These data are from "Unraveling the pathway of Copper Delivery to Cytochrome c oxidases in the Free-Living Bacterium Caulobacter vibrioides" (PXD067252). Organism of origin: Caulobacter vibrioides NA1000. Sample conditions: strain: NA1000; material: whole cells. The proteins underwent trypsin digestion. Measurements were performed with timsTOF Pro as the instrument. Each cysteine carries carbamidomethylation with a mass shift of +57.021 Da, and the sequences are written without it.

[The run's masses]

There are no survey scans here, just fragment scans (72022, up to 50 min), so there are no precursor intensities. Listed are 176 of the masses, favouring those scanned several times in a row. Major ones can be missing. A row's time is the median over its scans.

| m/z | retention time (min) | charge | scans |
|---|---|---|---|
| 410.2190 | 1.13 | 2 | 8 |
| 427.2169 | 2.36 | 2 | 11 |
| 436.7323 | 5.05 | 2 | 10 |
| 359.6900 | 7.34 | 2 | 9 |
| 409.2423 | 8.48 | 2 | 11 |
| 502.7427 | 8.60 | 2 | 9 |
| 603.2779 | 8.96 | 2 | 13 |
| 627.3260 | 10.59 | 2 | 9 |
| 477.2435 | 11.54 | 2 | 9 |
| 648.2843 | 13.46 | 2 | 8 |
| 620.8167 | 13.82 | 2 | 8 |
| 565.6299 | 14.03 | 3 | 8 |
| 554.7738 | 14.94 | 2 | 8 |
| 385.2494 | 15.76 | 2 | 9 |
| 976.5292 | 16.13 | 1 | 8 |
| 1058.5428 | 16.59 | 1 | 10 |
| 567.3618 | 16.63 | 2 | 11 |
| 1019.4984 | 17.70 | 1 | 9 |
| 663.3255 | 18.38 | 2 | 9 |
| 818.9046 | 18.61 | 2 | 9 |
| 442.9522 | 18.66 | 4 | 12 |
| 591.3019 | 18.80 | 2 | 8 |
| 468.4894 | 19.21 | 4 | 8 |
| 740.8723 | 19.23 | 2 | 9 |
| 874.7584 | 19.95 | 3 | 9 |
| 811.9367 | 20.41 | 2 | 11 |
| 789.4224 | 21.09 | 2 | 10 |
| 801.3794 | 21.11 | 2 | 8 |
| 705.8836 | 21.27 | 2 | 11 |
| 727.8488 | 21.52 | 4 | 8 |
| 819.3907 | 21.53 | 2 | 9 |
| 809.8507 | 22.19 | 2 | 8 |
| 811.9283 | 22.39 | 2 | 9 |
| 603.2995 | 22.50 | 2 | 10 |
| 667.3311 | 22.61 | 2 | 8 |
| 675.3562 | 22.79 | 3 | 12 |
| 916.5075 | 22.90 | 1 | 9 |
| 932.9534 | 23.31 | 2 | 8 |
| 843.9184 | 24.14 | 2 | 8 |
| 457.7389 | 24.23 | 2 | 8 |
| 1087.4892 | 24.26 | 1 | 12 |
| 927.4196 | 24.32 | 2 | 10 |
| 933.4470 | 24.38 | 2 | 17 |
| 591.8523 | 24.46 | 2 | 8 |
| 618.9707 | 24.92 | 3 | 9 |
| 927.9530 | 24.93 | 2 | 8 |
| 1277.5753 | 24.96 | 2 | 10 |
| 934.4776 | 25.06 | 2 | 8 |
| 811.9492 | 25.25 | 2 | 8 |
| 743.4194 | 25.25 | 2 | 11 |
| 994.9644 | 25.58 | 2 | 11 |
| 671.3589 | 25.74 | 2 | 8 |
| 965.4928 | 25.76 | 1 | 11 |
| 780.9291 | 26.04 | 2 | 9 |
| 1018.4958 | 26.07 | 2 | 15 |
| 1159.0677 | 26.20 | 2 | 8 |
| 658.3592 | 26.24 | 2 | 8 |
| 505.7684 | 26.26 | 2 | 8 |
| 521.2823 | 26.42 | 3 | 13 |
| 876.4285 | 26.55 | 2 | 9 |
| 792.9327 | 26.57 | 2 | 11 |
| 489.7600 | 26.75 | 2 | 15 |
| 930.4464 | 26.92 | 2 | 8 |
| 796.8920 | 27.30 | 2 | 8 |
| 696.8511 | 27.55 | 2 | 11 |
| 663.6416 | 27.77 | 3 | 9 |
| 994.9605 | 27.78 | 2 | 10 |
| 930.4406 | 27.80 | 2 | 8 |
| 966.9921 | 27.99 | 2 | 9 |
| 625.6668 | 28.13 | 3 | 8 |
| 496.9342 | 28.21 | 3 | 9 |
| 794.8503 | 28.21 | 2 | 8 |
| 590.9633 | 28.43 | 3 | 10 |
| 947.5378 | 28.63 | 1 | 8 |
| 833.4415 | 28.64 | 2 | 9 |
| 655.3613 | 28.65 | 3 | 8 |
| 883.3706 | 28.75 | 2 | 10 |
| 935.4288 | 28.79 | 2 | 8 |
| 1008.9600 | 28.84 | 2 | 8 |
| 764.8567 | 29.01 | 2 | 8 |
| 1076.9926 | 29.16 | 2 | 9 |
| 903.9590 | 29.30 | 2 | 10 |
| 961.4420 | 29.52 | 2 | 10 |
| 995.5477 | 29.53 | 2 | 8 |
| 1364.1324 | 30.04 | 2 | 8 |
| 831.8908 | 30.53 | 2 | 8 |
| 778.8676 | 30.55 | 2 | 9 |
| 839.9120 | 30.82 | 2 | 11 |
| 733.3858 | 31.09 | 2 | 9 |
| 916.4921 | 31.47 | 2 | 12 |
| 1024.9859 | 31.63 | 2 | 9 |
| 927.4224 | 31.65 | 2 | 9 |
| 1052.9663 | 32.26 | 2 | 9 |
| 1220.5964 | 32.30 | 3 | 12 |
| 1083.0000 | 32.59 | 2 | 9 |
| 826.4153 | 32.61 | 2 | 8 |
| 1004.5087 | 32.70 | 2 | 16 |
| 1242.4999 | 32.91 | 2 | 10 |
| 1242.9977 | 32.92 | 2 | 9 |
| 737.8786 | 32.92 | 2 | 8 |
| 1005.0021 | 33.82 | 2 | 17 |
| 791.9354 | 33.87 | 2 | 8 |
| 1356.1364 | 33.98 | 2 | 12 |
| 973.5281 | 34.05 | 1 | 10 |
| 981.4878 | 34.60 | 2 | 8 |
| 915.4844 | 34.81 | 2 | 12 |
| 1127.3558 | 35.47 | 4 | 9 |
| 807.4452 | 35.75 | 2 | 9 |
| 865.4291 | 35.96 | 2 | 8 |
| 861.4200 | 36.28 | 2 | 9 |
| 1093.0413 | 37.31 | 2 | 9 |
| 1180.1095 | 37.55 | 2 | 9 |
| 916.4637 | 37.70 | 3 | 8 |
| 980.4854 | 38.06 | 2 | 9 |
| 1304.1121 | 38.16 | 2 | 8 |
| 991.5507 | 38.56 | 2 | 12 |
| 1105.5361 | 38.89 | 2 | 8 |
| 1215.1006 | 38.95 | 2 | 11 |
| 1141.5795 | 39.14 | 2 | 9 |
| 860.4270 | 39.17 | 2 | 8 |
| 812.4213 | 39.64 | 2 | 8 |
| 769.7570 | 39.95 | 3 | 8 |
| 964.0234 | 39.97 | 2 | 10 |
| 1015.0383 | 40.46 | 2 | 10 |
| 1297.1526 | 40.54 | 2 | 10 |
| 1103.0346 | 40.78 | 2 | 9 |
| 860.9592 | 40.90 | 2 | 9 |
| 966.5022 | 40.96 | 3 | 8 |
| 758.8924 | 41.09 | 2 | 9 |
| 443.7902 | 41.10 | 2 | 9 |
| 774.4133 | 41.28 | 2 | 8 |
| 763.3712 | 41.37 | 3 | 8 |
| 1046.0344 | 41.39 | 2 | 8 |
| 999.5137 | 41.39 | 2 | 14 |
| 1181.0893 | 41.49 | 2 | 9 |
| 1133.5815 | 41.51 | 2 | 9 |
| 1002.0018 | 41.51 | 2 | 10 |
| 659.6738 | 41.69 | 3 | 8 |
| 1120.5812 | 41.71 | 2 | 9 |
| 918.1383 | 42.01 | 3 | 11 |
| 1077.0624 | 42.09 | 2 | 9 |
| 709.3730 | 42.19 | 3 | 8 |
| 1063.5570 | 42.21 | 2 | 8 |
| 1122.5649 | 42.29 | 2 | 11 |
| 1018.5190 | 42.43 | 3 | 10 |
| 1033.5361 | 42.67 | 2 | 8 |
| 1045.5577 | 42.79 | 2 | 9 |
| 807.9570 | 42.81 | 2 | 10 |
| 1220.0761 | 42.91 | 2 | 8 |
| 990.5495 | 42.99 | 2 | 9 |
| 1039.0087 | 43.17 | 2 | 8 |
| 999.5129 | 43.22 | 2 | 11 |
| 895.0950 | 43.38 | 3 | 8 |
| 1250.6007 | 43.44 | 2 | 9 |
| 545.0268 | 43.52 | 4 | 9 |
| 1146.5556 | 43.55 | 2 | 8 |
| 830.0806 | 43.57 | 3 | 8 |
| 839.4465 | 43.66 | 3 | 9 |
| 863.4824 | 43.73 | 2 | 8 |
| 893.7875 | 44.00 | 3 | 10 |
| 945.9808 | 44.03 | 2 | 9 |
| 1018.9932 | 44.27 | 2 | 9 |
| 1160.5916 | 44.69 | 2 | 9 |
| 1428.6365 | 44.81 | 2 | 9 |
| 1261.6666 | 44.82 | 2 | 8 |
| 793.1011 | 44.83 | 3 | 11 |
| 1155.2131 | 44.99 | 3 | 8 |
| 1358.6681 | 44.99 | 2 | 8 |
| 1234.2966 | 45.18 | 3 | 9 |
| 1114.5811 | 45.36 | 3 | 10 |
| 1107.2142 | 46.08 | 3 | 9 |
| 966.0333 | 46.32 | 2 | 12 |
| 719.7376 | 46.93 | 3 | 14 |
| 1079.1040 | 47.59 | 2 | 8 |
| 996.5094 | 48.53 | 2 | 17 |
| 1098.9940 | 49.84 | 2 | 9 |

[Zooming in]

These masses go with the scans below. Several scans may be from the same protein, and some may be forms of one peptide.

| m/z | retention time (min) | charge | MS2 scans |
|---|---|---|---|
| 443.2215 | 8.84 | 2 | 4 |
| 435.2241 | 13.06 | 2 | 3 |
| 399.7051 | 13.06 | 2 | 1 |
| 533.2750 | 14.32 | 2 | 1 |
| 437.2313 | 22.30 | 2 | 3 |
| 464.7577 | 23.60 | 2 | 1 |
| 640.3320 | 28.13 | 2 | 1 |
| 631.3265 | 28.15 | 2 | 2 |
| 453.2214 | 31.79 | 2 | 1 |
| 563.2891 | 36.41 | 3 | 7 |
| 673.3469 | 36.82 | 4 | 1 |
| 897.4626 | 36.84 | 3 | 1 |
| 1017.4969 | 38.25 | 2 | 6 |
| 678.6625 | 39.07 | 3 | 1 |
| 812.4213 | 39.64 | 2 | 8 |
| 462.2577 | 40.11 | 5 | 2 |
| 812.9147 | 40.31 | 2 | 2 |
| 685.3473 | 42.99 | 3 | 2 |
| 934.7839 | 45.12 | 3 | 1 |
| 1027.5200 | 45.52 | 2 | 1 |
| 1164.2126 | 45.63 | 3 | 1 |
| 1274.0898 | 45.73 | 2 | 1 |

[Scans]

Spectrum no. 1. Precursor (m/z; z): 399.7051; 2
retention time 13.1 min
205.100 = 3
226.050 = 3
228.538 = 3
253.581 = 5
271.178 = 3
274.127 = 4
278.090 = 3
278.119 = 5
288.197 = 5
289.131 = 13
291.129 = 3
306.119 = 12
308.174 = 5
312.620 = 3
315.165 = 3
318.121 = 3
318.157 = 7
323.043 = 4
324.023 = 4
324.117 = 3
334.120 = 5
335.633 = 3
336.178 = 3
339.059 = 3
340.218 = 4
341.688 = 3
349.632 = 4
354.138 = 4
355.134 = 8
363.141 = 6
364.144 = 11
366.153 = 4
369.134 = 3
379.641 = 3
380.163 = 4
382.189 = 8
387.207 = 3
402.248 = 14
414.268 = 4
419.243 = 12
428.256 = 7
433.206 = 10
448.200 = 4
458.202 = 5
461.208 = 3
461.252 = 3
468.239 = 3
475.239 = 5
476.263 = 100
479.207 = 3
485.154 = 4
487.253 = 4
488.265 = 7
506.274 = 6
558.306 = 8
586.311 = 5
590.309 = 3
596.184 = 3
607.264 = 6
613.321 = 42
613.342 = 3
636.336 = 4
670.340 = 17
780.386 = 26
Sequence: QGHGLMR [0.95]
Source protein: Acetylornithine aminotransferase 1 (argD1, Q9AAL3)
Fragment ions:
289.131	y2-17
306.119	b3-17
363.141	b4-17
380.163	b4
419.243	y3
475.239	b5-18
476.263	y4
607.264	b6-17
613.321	y5
670.340	y6

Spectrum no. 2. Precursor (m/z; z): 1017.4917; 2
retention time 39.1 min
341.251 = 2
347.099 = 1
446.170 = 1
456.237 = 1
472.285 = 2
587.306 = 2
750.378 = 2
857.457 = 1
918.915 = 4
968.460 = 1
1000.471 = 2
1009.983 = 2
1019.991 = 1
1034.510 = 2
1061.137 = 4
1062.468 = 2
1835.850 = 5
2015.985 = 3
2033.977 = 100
Sequence: VVGIGECGLDFHYDLSPR [0.90]
Source protein: Mg-dependent Dnase TatD (CCNA_01898, A0A0H3C8G2)
Fragment ions:
472.285	y4
587.306	y5
750.378	y6
1000.471	b10
1034.510	y8
1835.850	y16
2033.977	precursor

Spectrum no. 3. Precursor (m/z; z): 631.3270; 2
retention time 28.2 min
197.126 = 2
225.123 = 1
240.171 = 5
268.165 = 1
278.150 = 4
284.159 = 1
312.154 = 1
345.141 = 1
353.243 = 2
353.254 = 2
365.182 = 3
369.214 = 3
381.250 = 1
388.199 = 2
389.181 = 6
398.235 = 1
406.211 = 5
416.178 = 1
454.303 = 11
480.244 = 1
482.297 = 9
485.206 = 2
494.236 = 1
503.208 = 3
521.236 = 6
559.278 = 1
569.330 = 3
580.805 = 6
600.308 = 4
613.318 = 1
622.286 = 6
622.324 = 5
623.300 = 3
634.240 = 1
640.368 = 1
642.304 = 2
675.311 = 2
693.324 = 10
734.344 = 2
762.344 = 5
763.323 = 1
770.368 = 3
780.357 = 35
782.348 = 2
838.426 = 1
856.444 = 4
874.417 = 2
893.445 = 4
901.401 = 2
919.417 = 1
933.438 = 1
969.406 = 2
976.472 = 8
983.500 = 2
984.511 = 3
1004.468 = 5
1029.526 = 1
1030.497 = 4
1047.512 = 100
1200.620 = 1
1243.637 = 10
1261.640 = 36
Sequence: TLAT[Dehydrated]ISATDQMK [0.90]
Source protein: Acetylornithine aminotransferase 1 (argD1, Q9AAL3)
Fragment ions:
197.126	b2-18
268.165	b3-18
278.150	y2
284.159	internal T[Dehydrated]IS
345.141	internal TDQ
369.214	b4
381.250	internal LAT[Dehydrated]I
388.199	y3-18
389.181	y3-17
406.211	y3
416.178	internal ATDQ
454.303	a5
482.297	b5
521.236	y4
569.330	b6
580.805	y11^2
622.286	y5
622.324	precursor-18^2
640.368	b7
675.311	y6-18
693.324	y6
762.344	y7-18
763.323	y7-17
780.357	y7
838.426	b9-18
856.444	b9
893.445	y8
976.472	y9
984.511	b10
1030.497	y10-17
1047.512	y10
1261.640	precursor

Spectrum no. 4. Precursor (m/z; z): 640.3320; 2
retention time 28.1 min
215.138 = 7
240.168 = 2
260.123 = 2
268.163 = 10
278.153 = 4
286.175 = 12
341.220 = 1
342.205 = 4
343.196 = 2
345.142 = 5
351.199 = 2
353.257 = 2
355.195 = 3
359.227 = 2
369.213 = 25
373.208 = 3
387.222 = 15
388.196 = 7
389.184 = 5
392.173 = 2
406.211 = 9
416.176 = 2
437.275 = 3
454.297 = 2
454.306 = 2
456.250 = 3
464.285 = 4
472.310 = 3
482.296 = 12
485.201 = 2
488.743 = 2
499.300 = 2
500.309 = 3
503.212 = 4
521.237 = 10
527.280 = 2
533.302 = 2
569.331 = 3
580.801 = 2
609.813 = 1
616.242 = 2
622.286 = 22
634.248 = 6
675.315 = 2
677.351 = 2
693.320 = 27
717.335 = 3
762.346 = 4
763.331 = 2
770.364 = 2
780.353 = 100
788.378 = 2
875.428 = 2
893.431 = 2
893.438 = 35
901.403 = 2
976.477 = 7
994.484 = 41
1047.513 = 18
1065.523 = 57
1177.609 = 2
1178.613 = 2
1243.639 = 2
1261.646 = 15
Against scan 3, the neutral mass is about 18.01 Da heavier. Shared peaks include that scan's y2, y3, y4, y5, y6, y7 and y8. Shifted by that mass: scan 3's b4 to 387.222, b5 to 500.309, y9 to 994.484, y10 to 1065.523.
Sequence: TLATISATDQMK [0.99]
Source protein: Acetylornithine aminotransferase 1 (argD1, Q9AAL3)
Fragment ions:
215.138	b2
260.123	internal SAT
268.163	b3-18
278.153	y2
286.175	b3
345.142	internal TDQ
359.227	a4
369.213	b4-18
373.208	internal ATIS
387.222	b4
389.184	y3-17
406.211	y3
416.176	internal ATDQ
472.310	a5
482.296	b5-18
488.743	y9-18^2
500.309	b5
521.237	y4
569.331	b6-18
580.801	y11-18^2
622.286	y5
675.315	y6-18
693.320	y6
762.346	y7-18
763.331	y7-17
780.353	y7
875.428	y8-18
893.438	y8
976.477	y9-18
994.484	y9
1047.513	y10-18
1065.523	y10
1178.613	y11

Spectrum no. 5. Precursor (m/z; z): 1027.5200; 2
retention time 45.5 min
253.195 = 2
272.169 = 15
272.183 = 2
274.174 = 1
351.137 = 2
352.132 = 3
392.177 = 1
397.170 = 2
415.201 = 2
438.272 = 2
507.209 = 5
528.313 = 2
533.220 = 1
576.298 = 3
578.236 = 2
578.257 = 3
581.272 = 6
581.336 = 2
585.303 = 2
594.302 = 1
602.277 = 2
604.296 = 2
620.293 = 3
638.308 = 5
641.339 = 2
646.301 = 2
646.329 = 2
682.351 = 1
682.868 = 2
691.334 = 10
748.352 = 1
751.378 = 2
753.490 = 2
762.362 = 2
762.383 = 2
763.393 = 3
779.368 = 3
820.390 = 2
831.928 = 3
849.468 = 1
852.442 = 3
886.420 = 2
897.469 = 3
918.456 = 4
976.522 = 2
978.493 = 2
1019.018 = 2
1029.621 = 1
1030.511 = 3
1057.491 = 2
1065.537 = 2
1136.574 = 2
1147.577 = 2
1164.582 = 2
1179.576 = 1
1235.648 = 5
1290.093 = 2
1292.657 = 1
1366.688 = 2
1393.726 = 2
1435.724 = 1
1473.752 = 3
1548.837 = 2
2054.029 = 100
Sequence: DYLDLAAGVAVNTLGHGDPR [0.99]
Source protein: Acetylornithine aminotransferase 1 (argD1, Q9AAL3)
Fragment ions:
272.169	y2
392.177	b3
507.209	b4
581.272	y5
602.277	b5-18
620.293	b5
638.308	y6
682.351	y14^2
691.334	b6
751.378	y7
762.362	b7
831.928	y17^2
852.442	y8
918.456	b9
1019.018	precursor-17^2
1065.537	y10
1136.574	y11
1235.648	y12
1292.657	y13
1473.752	b15
2054.029	precursor

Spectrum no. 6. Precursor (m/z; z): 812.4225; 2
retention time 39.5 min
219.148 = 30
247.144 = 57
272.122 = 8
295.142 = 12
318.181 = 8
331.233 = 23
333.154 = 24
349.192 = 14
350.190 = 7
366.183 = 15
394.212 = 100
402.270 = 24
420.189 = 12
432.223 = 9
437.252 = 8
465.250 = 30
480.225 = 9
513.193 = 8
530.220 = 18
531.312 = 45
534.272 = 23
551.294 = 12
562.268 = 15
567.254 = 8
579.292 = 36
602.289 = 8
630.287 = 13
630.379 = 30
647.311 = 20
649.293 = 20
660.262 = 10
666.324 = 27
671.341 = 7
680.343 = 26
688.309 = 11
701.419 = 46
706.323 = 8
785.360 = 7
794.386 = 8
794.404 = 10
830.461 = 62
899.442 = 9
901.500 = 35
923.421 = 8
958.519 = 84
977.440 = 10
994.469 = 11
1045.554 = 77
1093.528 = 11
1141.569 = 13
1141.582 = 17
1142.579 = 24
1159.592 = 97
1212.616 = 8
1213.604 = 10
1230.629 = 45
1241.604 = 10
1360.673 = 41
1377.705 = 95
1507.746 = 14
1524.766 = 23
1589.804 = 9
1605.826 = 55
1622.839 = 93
Sequence: VFFANSGAEAVEAAIK [0.99]
Source protein: Acetylornithine aminotransferase 1 (argD1, Q9AAL3)
Fragment ions:
219.148	a2
247.144	b2
272.122	internal AEA
295.142	internal FF
331.233	y3
333.154	internal FAN
366.183	internal FFA
394.212	b3
402.270	y4
420.189	internal FANS
437.252	a4
465.250	b4
480.225	internal FFAN
531.312	y5
551.294	a5
562.268	b5-17
579.292	b5
630.379	y6
649.293	b6-17
666.324	b6
680.343	y14-18^2
701.419	y7
706.323	b7-17
794.386	b8
830.461	y8
901.500	y9
923.421	b9
958.519	y10
977.440	b10-17
994.469	b10
1045.554	y11
1093.528	b11
1141.582	y12-18
1142.579	y12-18 13C
1159.592	y12
1212.616	y13-18
1213.604	y13-17
1230.629	y13
1360.673	y14-17
1377.705	y14
1507.746	y15-17
1524.766	y15

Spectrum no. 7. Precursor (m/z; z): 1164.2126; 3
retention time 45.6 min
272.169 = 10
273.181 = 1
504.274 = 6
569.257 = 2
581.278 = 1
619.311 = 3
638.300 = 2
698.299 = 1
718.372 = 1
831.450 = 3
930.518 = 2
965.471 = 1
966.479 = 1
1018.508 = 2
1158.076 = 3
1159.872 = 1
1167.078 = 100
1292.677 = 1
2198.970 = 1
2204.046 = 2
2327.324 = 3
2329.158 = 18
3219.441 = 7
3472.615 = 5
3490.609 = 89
Relative to scan 5, this peptide measures about 1436.59 Da heavier. Shared peaks include scan 5's y2, y5, y6 and y13. Moved by the same mass: that scan's b7 to 2198.970 (b19 here).
Sequence: GEGCWLYDQDGRDYLDLAAGVAVNTLGHGDPR [0.60]
Source protein: Acetylornithine aminotransferase 1 (argD1, Q9AAL3), if the peptide is right
Fragment ions:
272.169	y2
581.278	y5
638.300	y6
966.479	y9
1018.508	y20-18^2
1292.677	y13
2198.970	b19
3219.441	b30
3490.609	precursor

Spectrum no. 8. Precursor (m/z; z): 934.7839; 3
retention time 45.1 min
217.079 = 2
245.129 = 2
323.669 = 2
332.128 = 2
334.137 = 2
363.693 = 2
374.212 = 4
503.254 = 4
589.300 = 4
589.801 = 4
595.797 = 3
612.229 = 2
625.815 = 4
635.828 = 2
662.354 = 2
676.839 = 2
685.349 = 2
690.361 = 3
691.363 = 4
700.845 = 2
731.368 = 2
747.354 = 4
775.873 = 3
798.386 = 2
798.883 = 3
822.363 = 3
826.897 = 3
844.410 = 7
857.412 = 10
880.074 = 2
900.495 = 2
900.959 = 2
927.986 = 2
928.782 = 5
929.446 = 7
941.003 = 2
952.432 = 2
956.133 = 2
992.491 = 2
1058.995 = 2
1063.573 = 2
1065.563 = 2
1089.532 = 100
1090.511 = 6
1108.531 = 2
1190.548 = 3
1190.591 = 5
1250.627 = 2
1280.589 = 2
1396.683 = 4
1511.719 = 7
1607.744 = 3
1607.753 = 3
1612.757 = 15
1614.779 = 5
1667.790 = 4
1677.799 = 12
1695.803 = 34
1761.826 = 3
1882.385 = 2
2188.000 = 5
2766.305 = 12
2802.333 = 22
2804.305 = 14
Sequence: VREGFTPLYDAFDTTPFNDIEGAAR [0.99]
Source protein: Acetylornithine aminotransferase 1 (argD1, Q9AAL3)
Fragment ions:
245.129	internal PF
374.212	y4
503.254	y5
589.300	b5
589.801	b10^2
595.797	y11^2
690.361	b6
731.368	y7
747.354	b13-18^2
798.386	b14-17^2
857.412	b15^2
900.495	b8
928.782	precursor-18^3
992.491	y9
1063.573	b9
1089.532	y10
1190.591	y11
1396.683	b12
1511.719	b13
1607.744	y15-17
1612.757	b14
1695.803	b15-18
2802.333	precursor

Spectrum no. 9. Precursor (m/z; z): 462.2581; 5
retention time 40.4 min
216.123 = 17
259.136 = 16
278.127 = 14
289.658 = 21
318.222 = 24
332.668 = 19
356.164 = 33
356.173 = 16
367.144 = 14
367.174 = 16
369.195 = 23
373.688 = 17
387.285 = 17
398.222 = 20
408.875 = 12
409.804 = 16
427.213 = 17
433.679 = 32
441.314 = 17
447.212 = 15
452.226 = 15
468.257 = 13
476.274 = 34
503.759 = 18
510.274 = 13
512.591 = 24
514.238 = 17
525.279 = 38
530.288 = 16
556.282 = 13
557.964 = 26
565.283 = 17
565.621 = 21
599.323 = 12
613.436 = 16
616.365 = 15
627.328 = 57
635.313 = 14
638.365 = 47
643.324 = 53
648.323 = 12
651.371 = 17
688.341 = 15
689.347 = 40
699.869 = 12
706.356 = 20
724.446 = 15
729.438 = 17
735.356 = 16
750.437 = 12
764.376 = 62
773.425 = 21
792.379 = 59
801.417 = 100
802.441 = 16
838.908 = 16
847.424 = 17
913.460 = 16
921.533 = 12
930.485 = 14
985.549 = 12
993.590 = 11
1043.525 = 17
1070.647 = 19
Sequence: TGHLFAHELYGVRPDIIAVAK [0.90]
Source protein: Acetylornithine aminotransferase 1 (argD1, Q9AAL3)
Fragment ions:
278.127	b3-18
373.688	b7-18^2
447.212	b8^2
503.759	b9^2
556.282	b5
565.283	b15^3
565.621	b15^3 13C
599.323	a6
627.328	b6
651.371	y12^2
729.438	y7
764.376	b7
838.908	b15-17^2
847.424	b15^2

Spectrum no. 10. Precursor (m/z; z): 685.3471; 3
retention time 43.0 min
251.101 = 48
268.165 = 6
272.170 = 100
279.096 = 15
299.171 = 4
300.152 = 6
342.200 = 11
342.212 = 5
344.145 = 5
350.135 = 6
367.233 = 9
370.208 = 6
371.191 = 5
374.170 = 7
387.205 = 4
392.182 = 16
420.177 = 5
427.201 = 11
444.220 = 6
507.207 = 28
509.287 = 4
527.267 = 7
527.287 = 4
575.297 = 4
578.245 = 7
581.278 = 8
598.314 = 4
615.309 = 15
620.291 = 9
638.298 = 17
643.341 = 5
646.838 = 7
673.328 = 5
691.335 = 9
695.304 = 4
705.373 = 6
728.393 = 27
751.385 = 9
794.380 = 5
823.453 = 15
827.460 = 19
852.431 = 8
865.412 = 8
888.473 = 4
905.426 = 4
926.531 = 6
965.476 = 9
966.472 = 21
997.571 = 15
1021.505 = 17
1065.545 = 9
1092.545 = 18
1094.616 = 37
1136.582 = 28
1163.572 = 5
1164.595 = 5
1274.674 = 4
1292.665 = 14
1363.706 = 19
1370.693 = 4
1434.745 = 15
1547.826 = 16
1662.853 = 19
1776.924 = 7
Same neutral mass as scan 5, in a different charge state, but 3 min earlier. Recurring here: that scan's y2, y5, y6, y7, y8, y10, y11 and y13.
Sequence: DYLDLAAGVAVNTLGHGDPR [0.99]
Source protein: Acetylornithine aminotransferase 1 (argD1, Q9AAL3)
Fragment ions:
251.101	a2
272.170	y2
279.096	b2
299.171	internal AAGV
342.200	internal LDL
371.191	internal DLAA
374.170	b3-18
392.182	b3
444.220	y4
507.207	b4
581.278	y5
620.291	b5
638.298	y6
646.838	y13^2
691.335	b6
751.385	y7
852.431	y8
888.473	y18^2
966.472	y9
1065.545	y10
1136.582	y11
1274.674	y13-18
1292.665	y13
1363.706	y14
1434.745	y15
1547.826	y16
1662.853	y17
Likely interfering peptide: EFPAVVLLDDPR (2+, m/z 685.87): y5 615.309, b6 643.341, y6 728.393, y7 827.460, y8 926.531, y9 997.571, y10 1094.616

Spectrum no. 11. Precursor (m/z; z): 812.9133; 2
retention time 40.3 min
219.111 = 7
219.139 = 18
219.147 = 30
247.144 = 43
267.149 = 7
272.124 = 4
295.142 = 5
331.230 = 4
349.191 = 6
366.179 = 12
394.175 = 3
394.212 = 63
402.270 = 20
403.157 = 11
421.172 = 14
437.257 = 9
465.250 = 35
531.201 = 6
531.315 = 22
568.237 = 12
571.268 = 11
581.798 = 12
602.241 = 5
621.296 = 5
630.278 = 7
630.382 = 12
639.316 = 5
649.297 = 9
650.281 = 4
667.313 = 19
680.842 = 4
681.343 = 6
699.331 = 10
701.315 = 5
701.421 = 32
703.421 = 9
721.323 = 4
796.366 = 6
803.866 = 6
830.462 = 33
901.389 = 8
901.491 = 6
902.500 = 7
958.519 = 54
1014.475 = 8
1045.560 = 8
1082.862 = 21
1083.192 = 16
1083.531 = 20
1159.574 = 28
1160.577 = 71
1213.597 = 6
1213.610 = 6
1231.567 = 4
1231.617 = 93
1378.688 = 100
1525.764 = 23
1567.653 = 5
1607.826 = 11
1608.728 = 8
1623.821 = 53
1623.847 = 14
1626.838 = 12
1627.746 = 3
Compared with scan 6, this peptide measures about 0.98 Da heavier. The peaks in common include scan 6's y4, y5, y6, y7, y8, y9, y10 and y11. Shifted by that mass: that scan's b6 to 667.313, y12 to 1160.577, y13 to 1231.617, y14 to 1378.688, y15 to 1525.764.
Sequence: VFFAN[Deamidated]SGAEAVEAAIK [0.99]
Source protein: Acetylornithine aminotransferase 1 (argD1, Q9AAL3)
Fragment ions:
219.111	internal FA
219.147	a2
247.144	b2
267.149	internal FF-28
272.124	internal AEA
295.142	internal FF
331.230	y3
366.179	internal FFA
394.212	b3
402.270	y4
421.172	internal FAN[Deamidated]S
437.257	a4
465.250	b4
531.315	y5
630.382	y6
639.316	a6
649.297	b6-18
650.281	b6-17
667.313	b6
680.842	y14-18^2
681.343	y14-18^2 13C
701.421	y7
830.462	y8
901.491	y9
902.500	y9 13C
958.519	y10
1045.560	y11
1160.577	y12
1213.610	y13-18
1231.617	y13
1378.688	y14
1525.764	y15

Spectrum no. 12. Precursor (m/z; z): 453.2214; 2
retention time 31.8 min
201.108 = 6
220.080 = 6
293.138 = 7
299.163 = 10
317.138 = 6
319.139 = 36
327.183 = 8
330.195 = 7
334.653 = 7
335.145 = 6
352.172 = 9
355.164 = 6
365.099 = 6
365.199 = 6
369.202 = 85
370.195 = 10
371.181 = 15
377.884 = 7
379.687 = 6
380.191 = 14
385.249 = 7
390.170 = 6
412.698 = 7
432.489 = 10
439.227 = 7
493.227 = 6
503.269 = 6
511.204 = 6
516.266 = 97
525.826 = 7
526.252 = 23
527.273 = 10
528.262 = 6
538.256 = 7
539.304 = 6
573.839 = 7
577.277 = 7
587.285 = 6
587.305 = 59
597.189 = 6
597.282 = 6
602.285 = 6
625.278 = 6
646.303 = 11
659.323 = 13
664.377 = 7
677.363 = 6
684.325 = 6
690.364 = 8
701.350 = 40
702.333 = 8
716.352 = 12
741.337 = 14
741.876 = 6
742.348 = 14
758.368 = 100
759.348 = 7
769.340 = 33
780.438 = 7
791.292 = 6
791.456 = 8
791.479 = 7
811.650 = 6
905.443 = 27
Sequence: FGNAFHGR [0.99]
Source protein: Acetylornithine aminotransferase 1 (argD1, Q9AAL3)
Fragment ions:
319.139	b3
352.172	y3-17
369.202	y3
379.687	y7^2
516.266	y4
587.305	y5
684.325	y6-17
701.350	y6
741.337	y7-17
758.368	y7

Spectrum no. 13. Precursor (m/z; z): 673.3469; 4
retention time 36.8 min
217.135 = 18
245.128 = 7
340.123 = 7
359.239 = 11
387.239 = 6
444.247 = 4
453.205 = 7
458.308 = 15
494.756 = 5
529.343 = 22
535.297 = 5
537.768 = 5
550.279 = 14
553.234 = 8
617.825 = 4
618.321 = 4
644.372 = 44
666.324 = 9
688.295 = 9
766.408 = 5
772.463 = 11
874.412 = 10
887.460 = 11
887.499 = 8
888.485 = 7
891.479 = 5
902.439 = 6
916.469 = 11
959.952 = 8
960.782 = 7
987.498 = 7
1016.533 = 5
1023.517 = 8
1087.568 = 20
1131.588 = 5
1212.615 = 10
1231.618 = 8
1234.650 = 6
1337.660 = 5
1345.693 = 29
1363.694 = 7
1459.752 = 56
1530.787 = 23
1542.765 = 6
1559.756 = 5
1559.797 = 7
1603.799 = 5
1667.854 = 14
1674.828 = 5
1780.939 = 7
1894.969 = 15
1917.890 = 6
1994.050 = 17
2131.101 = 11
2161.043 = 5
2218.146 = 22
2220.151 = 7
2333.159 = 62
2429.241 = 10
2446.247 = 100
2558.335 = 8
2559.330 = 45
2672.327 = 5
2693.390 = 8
Sequence: MLIDSHVNLHAPQFAEDKDAVIAR [0.99]
Source protein: Mg-dependent Dnase TatD (CCNA_01898, A0A0H3C8G2)
Fragment ions:
217.135	a2
245.128	b2
340.123	internal DSH
359.239	y3
444.247	y8^2
453.205	internal IDSH
458.308	y4
529.343	y5
617.825	y11^2
618.321	y11^2 13C
644.372	y6
688.295	internal PQFAED
772.463	y7
887.499	y8
902.439	b16^2
959.952	b17^2
1016.533	y9
1023.517	b9
1087.568	y10
1231.618	b11
1234.650	y11
1345.693	y12-17
1459.752	y13
1530.787	y14
1603.799	b14
1667.854	y15
1674.828	b15
1780.939	y16
1894.969	y17
1994.050	y18
2131.101	y19
2218.146	y20
2333.159	y21
2429.241	y22-17
2446.247	y22
2559.330	y23

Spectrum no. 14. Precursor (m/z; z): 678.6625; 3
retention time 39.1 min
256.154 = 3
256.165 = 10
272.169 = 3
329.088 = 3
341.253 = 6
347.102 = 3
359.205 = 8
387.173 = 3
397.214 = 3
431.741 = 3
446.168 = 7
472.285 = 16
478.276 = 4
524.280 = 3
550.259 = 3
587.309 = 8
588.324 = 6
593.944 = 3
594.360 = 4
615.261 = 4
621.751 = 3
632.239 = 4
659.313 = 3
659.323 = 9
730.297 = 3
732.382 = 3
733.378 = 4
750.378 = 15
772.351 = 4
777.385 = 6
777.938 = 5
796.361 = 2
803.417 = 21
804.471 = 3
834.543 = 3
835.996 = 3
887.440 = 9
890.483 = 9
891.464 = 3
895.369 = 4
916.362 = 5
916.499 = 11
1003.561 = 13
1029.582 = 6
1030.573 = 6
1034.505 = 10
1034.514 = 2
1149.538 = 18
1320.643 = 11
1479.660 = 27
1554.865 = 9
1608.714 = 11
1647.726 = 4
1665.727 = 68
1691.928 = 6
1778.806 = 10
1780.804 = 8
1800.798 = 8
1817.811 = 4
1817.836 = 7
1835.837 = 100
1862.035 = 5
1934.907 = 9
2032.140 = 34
Same neutral mass as scan 2, in a different charge state and at about the same time. Recurring here: that scan's y4, y5, y6, y8 and y16.
Sequence: VVGIGECGLDFHYDLSPR [0.99]
Source protein: Mg-dependent Dnase TatD (CCNA_01898, A0A0H3C8G2)
Fragment ions:
256.165	b3
272.169	y2
329.088	internal GEC-18
347.102	internal GEC
359.205	y3
446.168	internal CGLD
472.285	y4
587.309	y5
732.382	y6-18
750.378	y6
772.351	b8
796.361	y13-17^2
887.440	y7
1034.505	y8
1149.538	y9
1479.660	y12
1608.714	y13
1647.726	y14-18
1665.727	y14
1778.806	y15
1817.836	y16-18
1835.837	y16
1934.907	y17
Likely interfering peptide: IGGLHPSDLIILAGRPSMGK (3+, m/z 678.05): b5 478.276, b8 777.385, y8 803.417, y9 916.499, b10 1003.561, y10 1029.582, y15 1554.865, y16 1691.928, y18 1862.035

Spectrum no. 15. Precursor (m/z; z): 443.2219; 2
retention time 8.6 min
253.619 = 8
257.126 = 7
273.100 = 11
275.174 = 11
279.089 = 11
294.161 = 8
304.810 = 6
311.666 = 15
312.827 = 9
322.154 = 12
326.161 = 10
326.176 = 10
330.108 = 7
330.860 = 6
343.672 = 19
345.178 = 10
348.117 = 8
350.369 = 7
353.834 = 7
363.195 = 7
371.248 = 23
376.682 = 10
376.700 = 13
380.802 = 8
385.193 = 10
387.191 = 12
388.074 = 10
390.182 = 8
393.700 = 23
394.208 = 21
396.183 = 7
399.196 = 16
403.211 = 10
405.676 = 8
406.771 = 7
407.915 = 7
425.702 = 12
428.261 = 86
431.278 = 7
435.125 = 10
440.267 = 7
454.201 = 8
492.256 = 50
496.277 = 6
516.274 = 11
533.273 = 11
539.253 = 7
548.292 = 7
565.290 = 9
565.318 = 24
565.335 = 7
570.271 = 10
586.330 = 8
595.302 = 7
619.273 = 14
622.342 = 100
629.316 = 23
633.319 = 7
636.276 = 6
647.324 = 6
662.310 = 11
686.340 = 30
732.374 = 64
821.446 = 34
Sequence: AQGHGLM[Oxidation]R [0.99]
Source protein: Acetylornithine aminotransferase 1 (argD1, Q9AAL3)
Fragment ions:
257.126	b3
322.154	y2
343.672	y6^2
399.196	y7-17^2
428.261	y4-64
492.256	y4
565.318	y5-64
622.342	y6-64
629.316	y5
647.324	b7-64
686.340	y6

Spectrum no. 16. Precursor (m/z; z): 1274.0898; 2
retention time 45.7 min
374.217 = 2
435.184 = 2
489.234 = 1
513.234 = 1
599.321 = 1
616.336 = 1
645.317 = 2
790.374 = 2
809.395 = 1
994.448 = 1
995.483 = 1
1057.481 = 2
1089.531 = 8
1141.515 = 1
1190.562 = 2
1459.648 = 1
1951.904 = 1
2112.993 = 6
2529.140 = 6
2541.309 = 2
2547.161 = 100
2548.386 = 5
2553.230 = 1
Relative to scan 8, the neutral mass is about 255.16 Da lighter. Recurring here: that scan's y4 and y10. Moved by the same mass: that scan's b8 to 645.317 (b6 here), b12 to 1141.515 (b10 here).
Sequence: EGFTPLYDAFDTTPFNDIEGAAR [0.90]
Source protein: Acetylornithine aminotransferase 1 (argD1, Q9AAL3)
Fragment ions:
374.217	y4
435.184	b4
599.321	y6-17
616.336	y6
645.317	b6
790.374	b7-18
994.448	b9
1089.531	y10
1141.515	b10
1190.562	y11
2112.993	y19
2547.161	precursor

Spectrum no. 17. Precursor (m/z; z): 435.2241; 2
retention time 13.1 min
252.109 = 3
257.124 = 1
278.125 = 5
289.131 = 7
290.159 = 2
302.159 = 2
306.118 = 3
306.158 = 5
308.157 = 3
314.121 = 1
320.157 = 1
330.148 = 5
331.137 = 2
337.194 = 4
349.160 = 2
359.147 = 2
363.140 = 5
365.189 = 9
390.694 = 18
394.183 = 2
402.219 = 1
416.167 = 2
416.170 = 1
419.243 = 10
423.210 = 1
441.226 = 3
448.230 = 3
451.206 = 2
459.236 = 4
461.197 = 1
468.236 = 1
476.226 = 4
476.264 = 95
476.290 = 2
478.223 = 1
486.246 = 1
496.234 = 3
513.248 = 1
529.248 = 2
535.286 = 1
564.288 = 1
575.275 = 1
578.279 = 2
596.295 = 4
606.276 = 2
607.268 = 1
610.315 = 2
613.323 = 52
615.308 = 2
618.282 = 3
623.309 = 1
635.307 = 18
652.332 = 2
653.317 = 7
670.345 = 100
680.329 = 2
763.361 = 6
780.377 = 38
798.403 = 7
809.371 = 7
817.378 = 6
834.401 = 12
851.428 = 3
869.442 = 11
Relative to scan 15, this peptide measures about 16.00 Da lighter. The peaks in common include that scan's b3. Moved by the same mass: that scan's y2 to 306.158, y4 to 476.264, y5 to 613.323, y6 to 670.345.
Sequence: AQGHGLMR [0.99]
Source protein: Acetylornithine aminotransferase 1 (argD1, Q9AAL3)
Fragment ions:
252.109	internal GHG
257.124	b3
289.131	y2-17
306.158	y2
394.183	b4
402.219	y3-17
419.243	y3
423.210	a5
451.206	b5
459.236	y4-17
476.264	y4
564.288	b6
596.295	y5-17
613.323	y5
653.317	y6-17
670.345	y6
798.403	y7
869.442	precursor

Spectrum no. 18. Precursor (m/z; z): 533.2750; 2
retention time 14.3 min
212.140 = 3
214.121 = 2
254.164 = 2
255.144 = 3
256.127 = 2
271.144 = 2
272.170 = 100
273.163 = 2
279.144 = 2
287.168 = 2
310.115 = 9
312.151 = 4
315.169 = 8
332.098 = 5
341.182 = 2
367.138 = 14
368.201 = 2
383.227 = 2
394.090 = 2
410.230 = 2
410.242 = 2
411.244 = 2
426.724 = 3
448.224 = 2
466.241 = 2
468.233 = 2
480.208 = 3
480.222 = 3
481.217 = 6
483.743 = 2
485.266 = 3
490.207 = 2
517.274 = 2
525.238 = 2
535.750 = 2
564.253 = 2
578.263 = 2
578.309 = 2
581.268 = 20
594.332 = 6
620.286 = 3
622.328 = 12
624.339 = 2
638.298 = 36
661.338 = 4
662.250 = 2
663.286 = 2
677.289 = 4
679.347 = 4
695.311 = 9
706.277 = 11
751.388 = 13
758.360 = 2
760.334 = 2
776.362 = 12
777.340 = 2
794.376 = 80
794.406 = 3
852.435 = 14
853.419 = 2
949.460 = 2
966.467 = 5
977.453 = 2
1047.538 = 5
Relative to scan 10, the neutral mass is about 988.48 Da lighter. Shared peaks include scan 10's y2, y5, y6, y7, y8 and y9.
Sequence: VNTLGHGDPR [0.99]
Source protein: Acetylornithine aminotransferase 1 (argD1, Q9AAL3)
Fragment ions:
214.121	b2
255.144	y2-17
272.170	y2
287.168	a3
310.115	internal HGD
315.169	b3
367.138	internal GHGD
410.242	b4-18
426.724	y8^2
483.743	y9^2
485.266	b5
564.253	y5-17
581.268	y5
594.332	a6
620.286	y6-18
622.328	b6
638.298	y6
661.338	b7-18
679.347	b7
751.388	y7
776.362	b8-18
777.340	b8-17
794.376	b8
852.435	y8
949.460	y9-17
966.467	y9

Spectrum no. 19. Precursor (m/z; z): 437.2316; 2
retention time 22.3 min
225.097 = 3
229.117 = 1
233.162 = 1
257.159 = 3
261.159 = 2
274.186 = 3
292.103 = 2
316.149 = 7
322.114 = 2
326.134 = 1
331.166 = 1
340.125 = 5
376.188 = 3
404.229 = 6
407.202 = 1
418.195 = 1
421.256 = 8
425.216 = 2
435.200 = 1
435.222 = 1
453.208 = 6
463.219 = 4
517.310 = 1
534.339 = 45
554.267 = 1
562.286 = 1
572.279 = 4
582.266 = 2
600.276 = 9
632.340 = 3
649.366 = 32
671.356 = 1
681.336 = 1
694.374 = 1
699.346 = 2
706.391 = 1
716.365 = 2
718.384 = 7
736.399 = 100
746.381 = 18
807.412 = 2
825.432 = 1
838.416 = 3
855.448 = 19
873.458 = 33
Sequence: HSDLFVR [0.99]
Source protein: Acetylornithine aminotransferase 1 (argD1, Q9AAL3)
Fragment ions:
225.097	b2
229.117	internal DL
257.159	y2-17
261.159	internal LF
274.186	y2
316.149	internal SDL
322.114	b3-18
340.125	b3
376.188	internal DLF
404.229	y3-17
421.256	y3
425.216	a4
435.200	b4-18
453.208	b4
463.219	internal SDLF
517.310	y4-17
534.339	y4
572.279	a5
582.266	b5-18
600.276	b5
632.340	y5-17
649.366	y5
681.336	b6-18
699.346	b6
718.384	y6-18
736.399	y6
873.458	precursor

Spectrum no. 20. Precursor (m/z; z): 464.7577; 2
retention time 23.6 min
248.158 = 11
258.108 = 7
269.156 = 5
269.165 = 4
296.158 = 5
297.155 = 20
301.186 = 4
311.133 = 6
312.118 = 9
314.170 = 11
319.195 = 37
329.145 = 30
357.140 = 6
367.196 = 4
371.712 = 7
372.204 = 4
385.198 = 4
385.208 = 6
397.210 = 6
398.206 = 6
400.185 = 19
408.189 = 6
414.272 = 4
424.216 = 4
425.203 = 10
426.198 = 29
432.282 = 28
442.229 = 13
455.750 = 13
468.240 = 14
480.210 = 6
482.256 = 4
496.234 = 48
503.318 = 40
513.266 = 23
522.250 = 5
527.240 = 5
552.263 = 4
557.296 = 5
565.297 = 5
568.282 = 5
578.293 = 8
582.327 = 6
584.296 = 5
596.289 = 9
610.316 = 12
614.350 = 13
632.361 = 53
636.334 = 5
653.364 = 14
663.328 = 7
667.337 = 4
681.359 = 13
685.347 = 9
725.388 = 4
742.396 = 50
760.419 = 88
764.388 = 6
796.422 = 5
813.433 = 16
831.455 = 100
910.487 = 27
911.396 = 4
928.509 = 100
Sequence: PAQEALATK [0.99]
Source protein: Acetylornithine aminotransferase 1 (argD1, Q9AAL3)
Fragment ions:
248.158	y2
258.108	internal QE
269.165	a3
296.158	internal EAL-18
297.155	b3
301.186	y3-18
311.133	internal AQE-18
314.170	internal EAL
319.195	y3
329.145	internal AQE
371.712	y7-18^2
372.204	y7-17^2
385.208	internal EALA
398.206	a4
400.185	internal AQEA
408.189	b4-18
414.272	y4-18
426.198	b4
432.282	y4
442.229	internal QEAL
455.750	precursor-18^2
480.210	b5-17
503.318	y5
582.327	a6
610.316	b6
614.350	y6-18
632.361	y6
653.364	a7
681.359	b7
760.419	y7
764.388	b8-18
831.455	y8
928.509	precursor

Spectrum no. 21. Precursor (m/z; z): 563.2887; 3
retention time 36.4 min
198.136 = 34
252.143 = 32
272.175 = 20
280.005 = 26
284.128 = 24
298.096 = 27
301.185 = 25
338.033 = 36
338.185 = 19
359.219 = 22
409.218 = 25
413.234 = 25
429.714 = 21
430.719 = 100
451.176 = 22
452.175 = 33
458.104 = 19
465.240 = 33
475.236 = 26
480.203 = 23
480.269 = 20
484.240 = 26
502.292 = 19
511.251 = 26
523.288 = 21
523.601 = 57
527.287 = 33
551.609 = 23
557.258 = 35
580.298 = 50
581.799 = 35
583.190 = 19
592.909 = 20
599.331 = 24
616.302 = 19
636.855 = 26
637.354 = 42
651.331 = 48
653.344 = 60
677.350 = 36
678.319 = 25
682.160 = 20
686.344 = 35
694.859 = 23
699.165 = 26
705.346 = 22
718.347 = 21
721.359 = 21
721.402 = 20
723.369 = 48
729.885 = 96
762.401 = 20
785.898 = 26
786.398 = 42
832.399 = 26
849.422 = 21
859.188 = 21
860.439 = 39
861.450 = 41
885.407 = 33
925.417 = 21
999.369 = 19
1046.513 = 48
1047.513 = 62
Sequence: TQADILWHASNLYR [0.99]
Source protein: Acetylornithine aminotransferase 1 (argD1, Q9AAL3)
Fragment ions:
284.128	b3-17
338.185	y2
430.719	y7^2
511.251	b5-18
580.298	y9^2
636.855	y10^2
721.359	y12-17^2
723.369	y6
729.885	y12^2
860.439	y7
861.450	y7 13C
1046.513	y8
1047.513	y8 13C

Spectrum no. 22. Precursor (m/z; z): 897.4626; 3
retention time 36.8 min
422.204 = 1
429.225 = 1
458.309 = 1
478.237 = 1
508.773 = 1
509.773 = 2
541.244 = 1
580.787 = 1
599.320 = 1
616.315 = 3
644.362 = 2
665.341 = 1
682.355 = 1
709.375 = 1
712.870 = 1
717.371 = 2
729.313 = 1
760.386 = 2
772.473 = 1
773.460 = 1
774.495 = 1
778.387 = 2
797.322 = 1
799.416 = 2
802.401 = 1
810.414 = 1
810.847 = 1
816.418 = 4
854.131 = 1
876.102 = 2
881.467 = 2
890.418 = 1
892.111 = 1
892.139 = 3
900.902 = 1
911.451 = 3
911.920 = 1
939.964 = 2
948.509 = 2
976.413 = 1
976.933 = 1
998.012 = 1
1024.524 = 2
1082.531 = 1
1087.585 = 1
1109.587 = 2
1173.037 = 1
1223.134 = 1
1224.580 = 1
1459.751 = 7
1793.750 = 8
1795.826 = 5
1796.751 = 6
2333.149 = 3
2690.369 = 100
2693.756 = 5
Same neutral mass as scan 13, at another charge and at about the same time. Shared peaks include scan 13's y4, y6, y7, y10, y13 and y21.
Sequence: MLIDSHVNLHAPQFAEDKDAVIAR [0.90]
Source protein: Mg-dependent Dnase TatD (CCNA_01898, A0A0H3C8G2)
Fragment ions:
458.309	y4
508.773	y9^2
580.787	b10^2
616.315	b11^2
644.362	y6
772.473	y7
778.387	b7-18
802.401	b14^2
1087.585	y10
1109.587	y20^2
1223.134	b22^2
1459.751	y13
2333.149	y21
2690.369	precursor

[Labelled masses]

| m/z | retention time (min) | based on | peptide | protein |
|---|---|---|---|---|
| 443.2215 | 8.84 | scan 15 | AQGHGLM[Oxidation]R | argD1 |
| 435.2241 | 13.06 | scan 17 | AQGHGLMR | argD1 |
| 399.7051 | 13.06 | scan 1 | QGHGLMR | argD1 |
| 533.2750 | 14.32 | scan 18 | VNTLGHGDPR | argD1 |
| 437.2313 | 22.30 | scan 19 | HSDLFVR | argD1 |
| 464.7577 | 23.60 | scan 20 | PAQEALATK | argD1 |
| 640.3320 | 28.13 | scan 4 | TLATISATDQMK | argD1 |
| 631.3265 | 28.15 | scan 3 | TLAT[Dehydrated]ISATDQMK | argD1 |
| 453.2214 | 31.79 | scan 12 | FGNAFHGR | argD1 |
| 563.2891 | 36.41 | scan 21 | TQADILWHASNLYR | argD1 |
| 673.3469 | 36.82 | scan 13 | MLIDSHVNLHAPQFAEDKDAVIAR | Mg-dependent Dnase TatD (A0A0H3C8G2) |
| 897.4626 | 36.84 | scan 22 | MLIDSHVNLHAPQFAEDKDAVIAR | Mg-dependent Dnase TatD (A0A0H3C8G2) |
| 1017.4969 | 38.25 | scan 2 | VVGIGECGLDFHYDLSPR | Mg-dependent Dnase TatD (A0A0H3C8G2) |
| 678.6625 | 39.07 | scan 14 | VVGIGECGLDFHYDLSPR | Mg-dependent Dnase TatD (A0A0H3C8G2) |
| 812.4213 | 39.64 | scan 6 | VFFANSGAEAVEAAIK | argD1 |
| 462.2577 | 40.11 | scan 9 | TGHLFAHELYGVRPDIIAVAK | argD1 |
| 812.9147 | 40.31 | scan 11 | VFFAN[Deamidated]SGAEAVEAAIK | argD1 |
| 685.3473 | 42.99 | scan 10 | DYLDLAAGVAVNTLGHGDPR | argD1 |
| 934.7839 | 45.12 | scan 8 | VREGFTPLYDAFDTTPFNDIEGAAR | argD1 |
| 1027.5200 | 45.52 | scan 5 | DYLDLAAGVAVNTLGHGDPR | argD1 |
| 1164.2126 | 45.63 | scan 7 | GEGCWLYDQDGRDYLDLAAGVAVNTLGHGDPR (uncertain) | argD1, if the peptide is right |
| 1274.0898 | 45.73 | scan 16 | EGFTPLYDAFDTTPFNDIEGAAR | argD1 |

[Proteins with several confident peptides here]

- Scans 1, 3, 4, 5, 6, 8, 9, 10, 11, 12, 15, 16, 17, 18, 19, 20 and 21: 13 peptides of Acetylornithine aminotransferase 1 (argD1, Q9AAL3). These scans cover residues 30-49, 56-69, 71-79, 89-104, 124-168, 222-242 and 316-330 of its 392 residues. Scan 7 may belong here too.
- Scans 2, 13, 14 and 22: 2 peptides of Mg-dependent Dnase TatD (CCNA_01898, A0A0H3C8G2). These scans cover residues 4-27 and 90-107 of its 262 residues.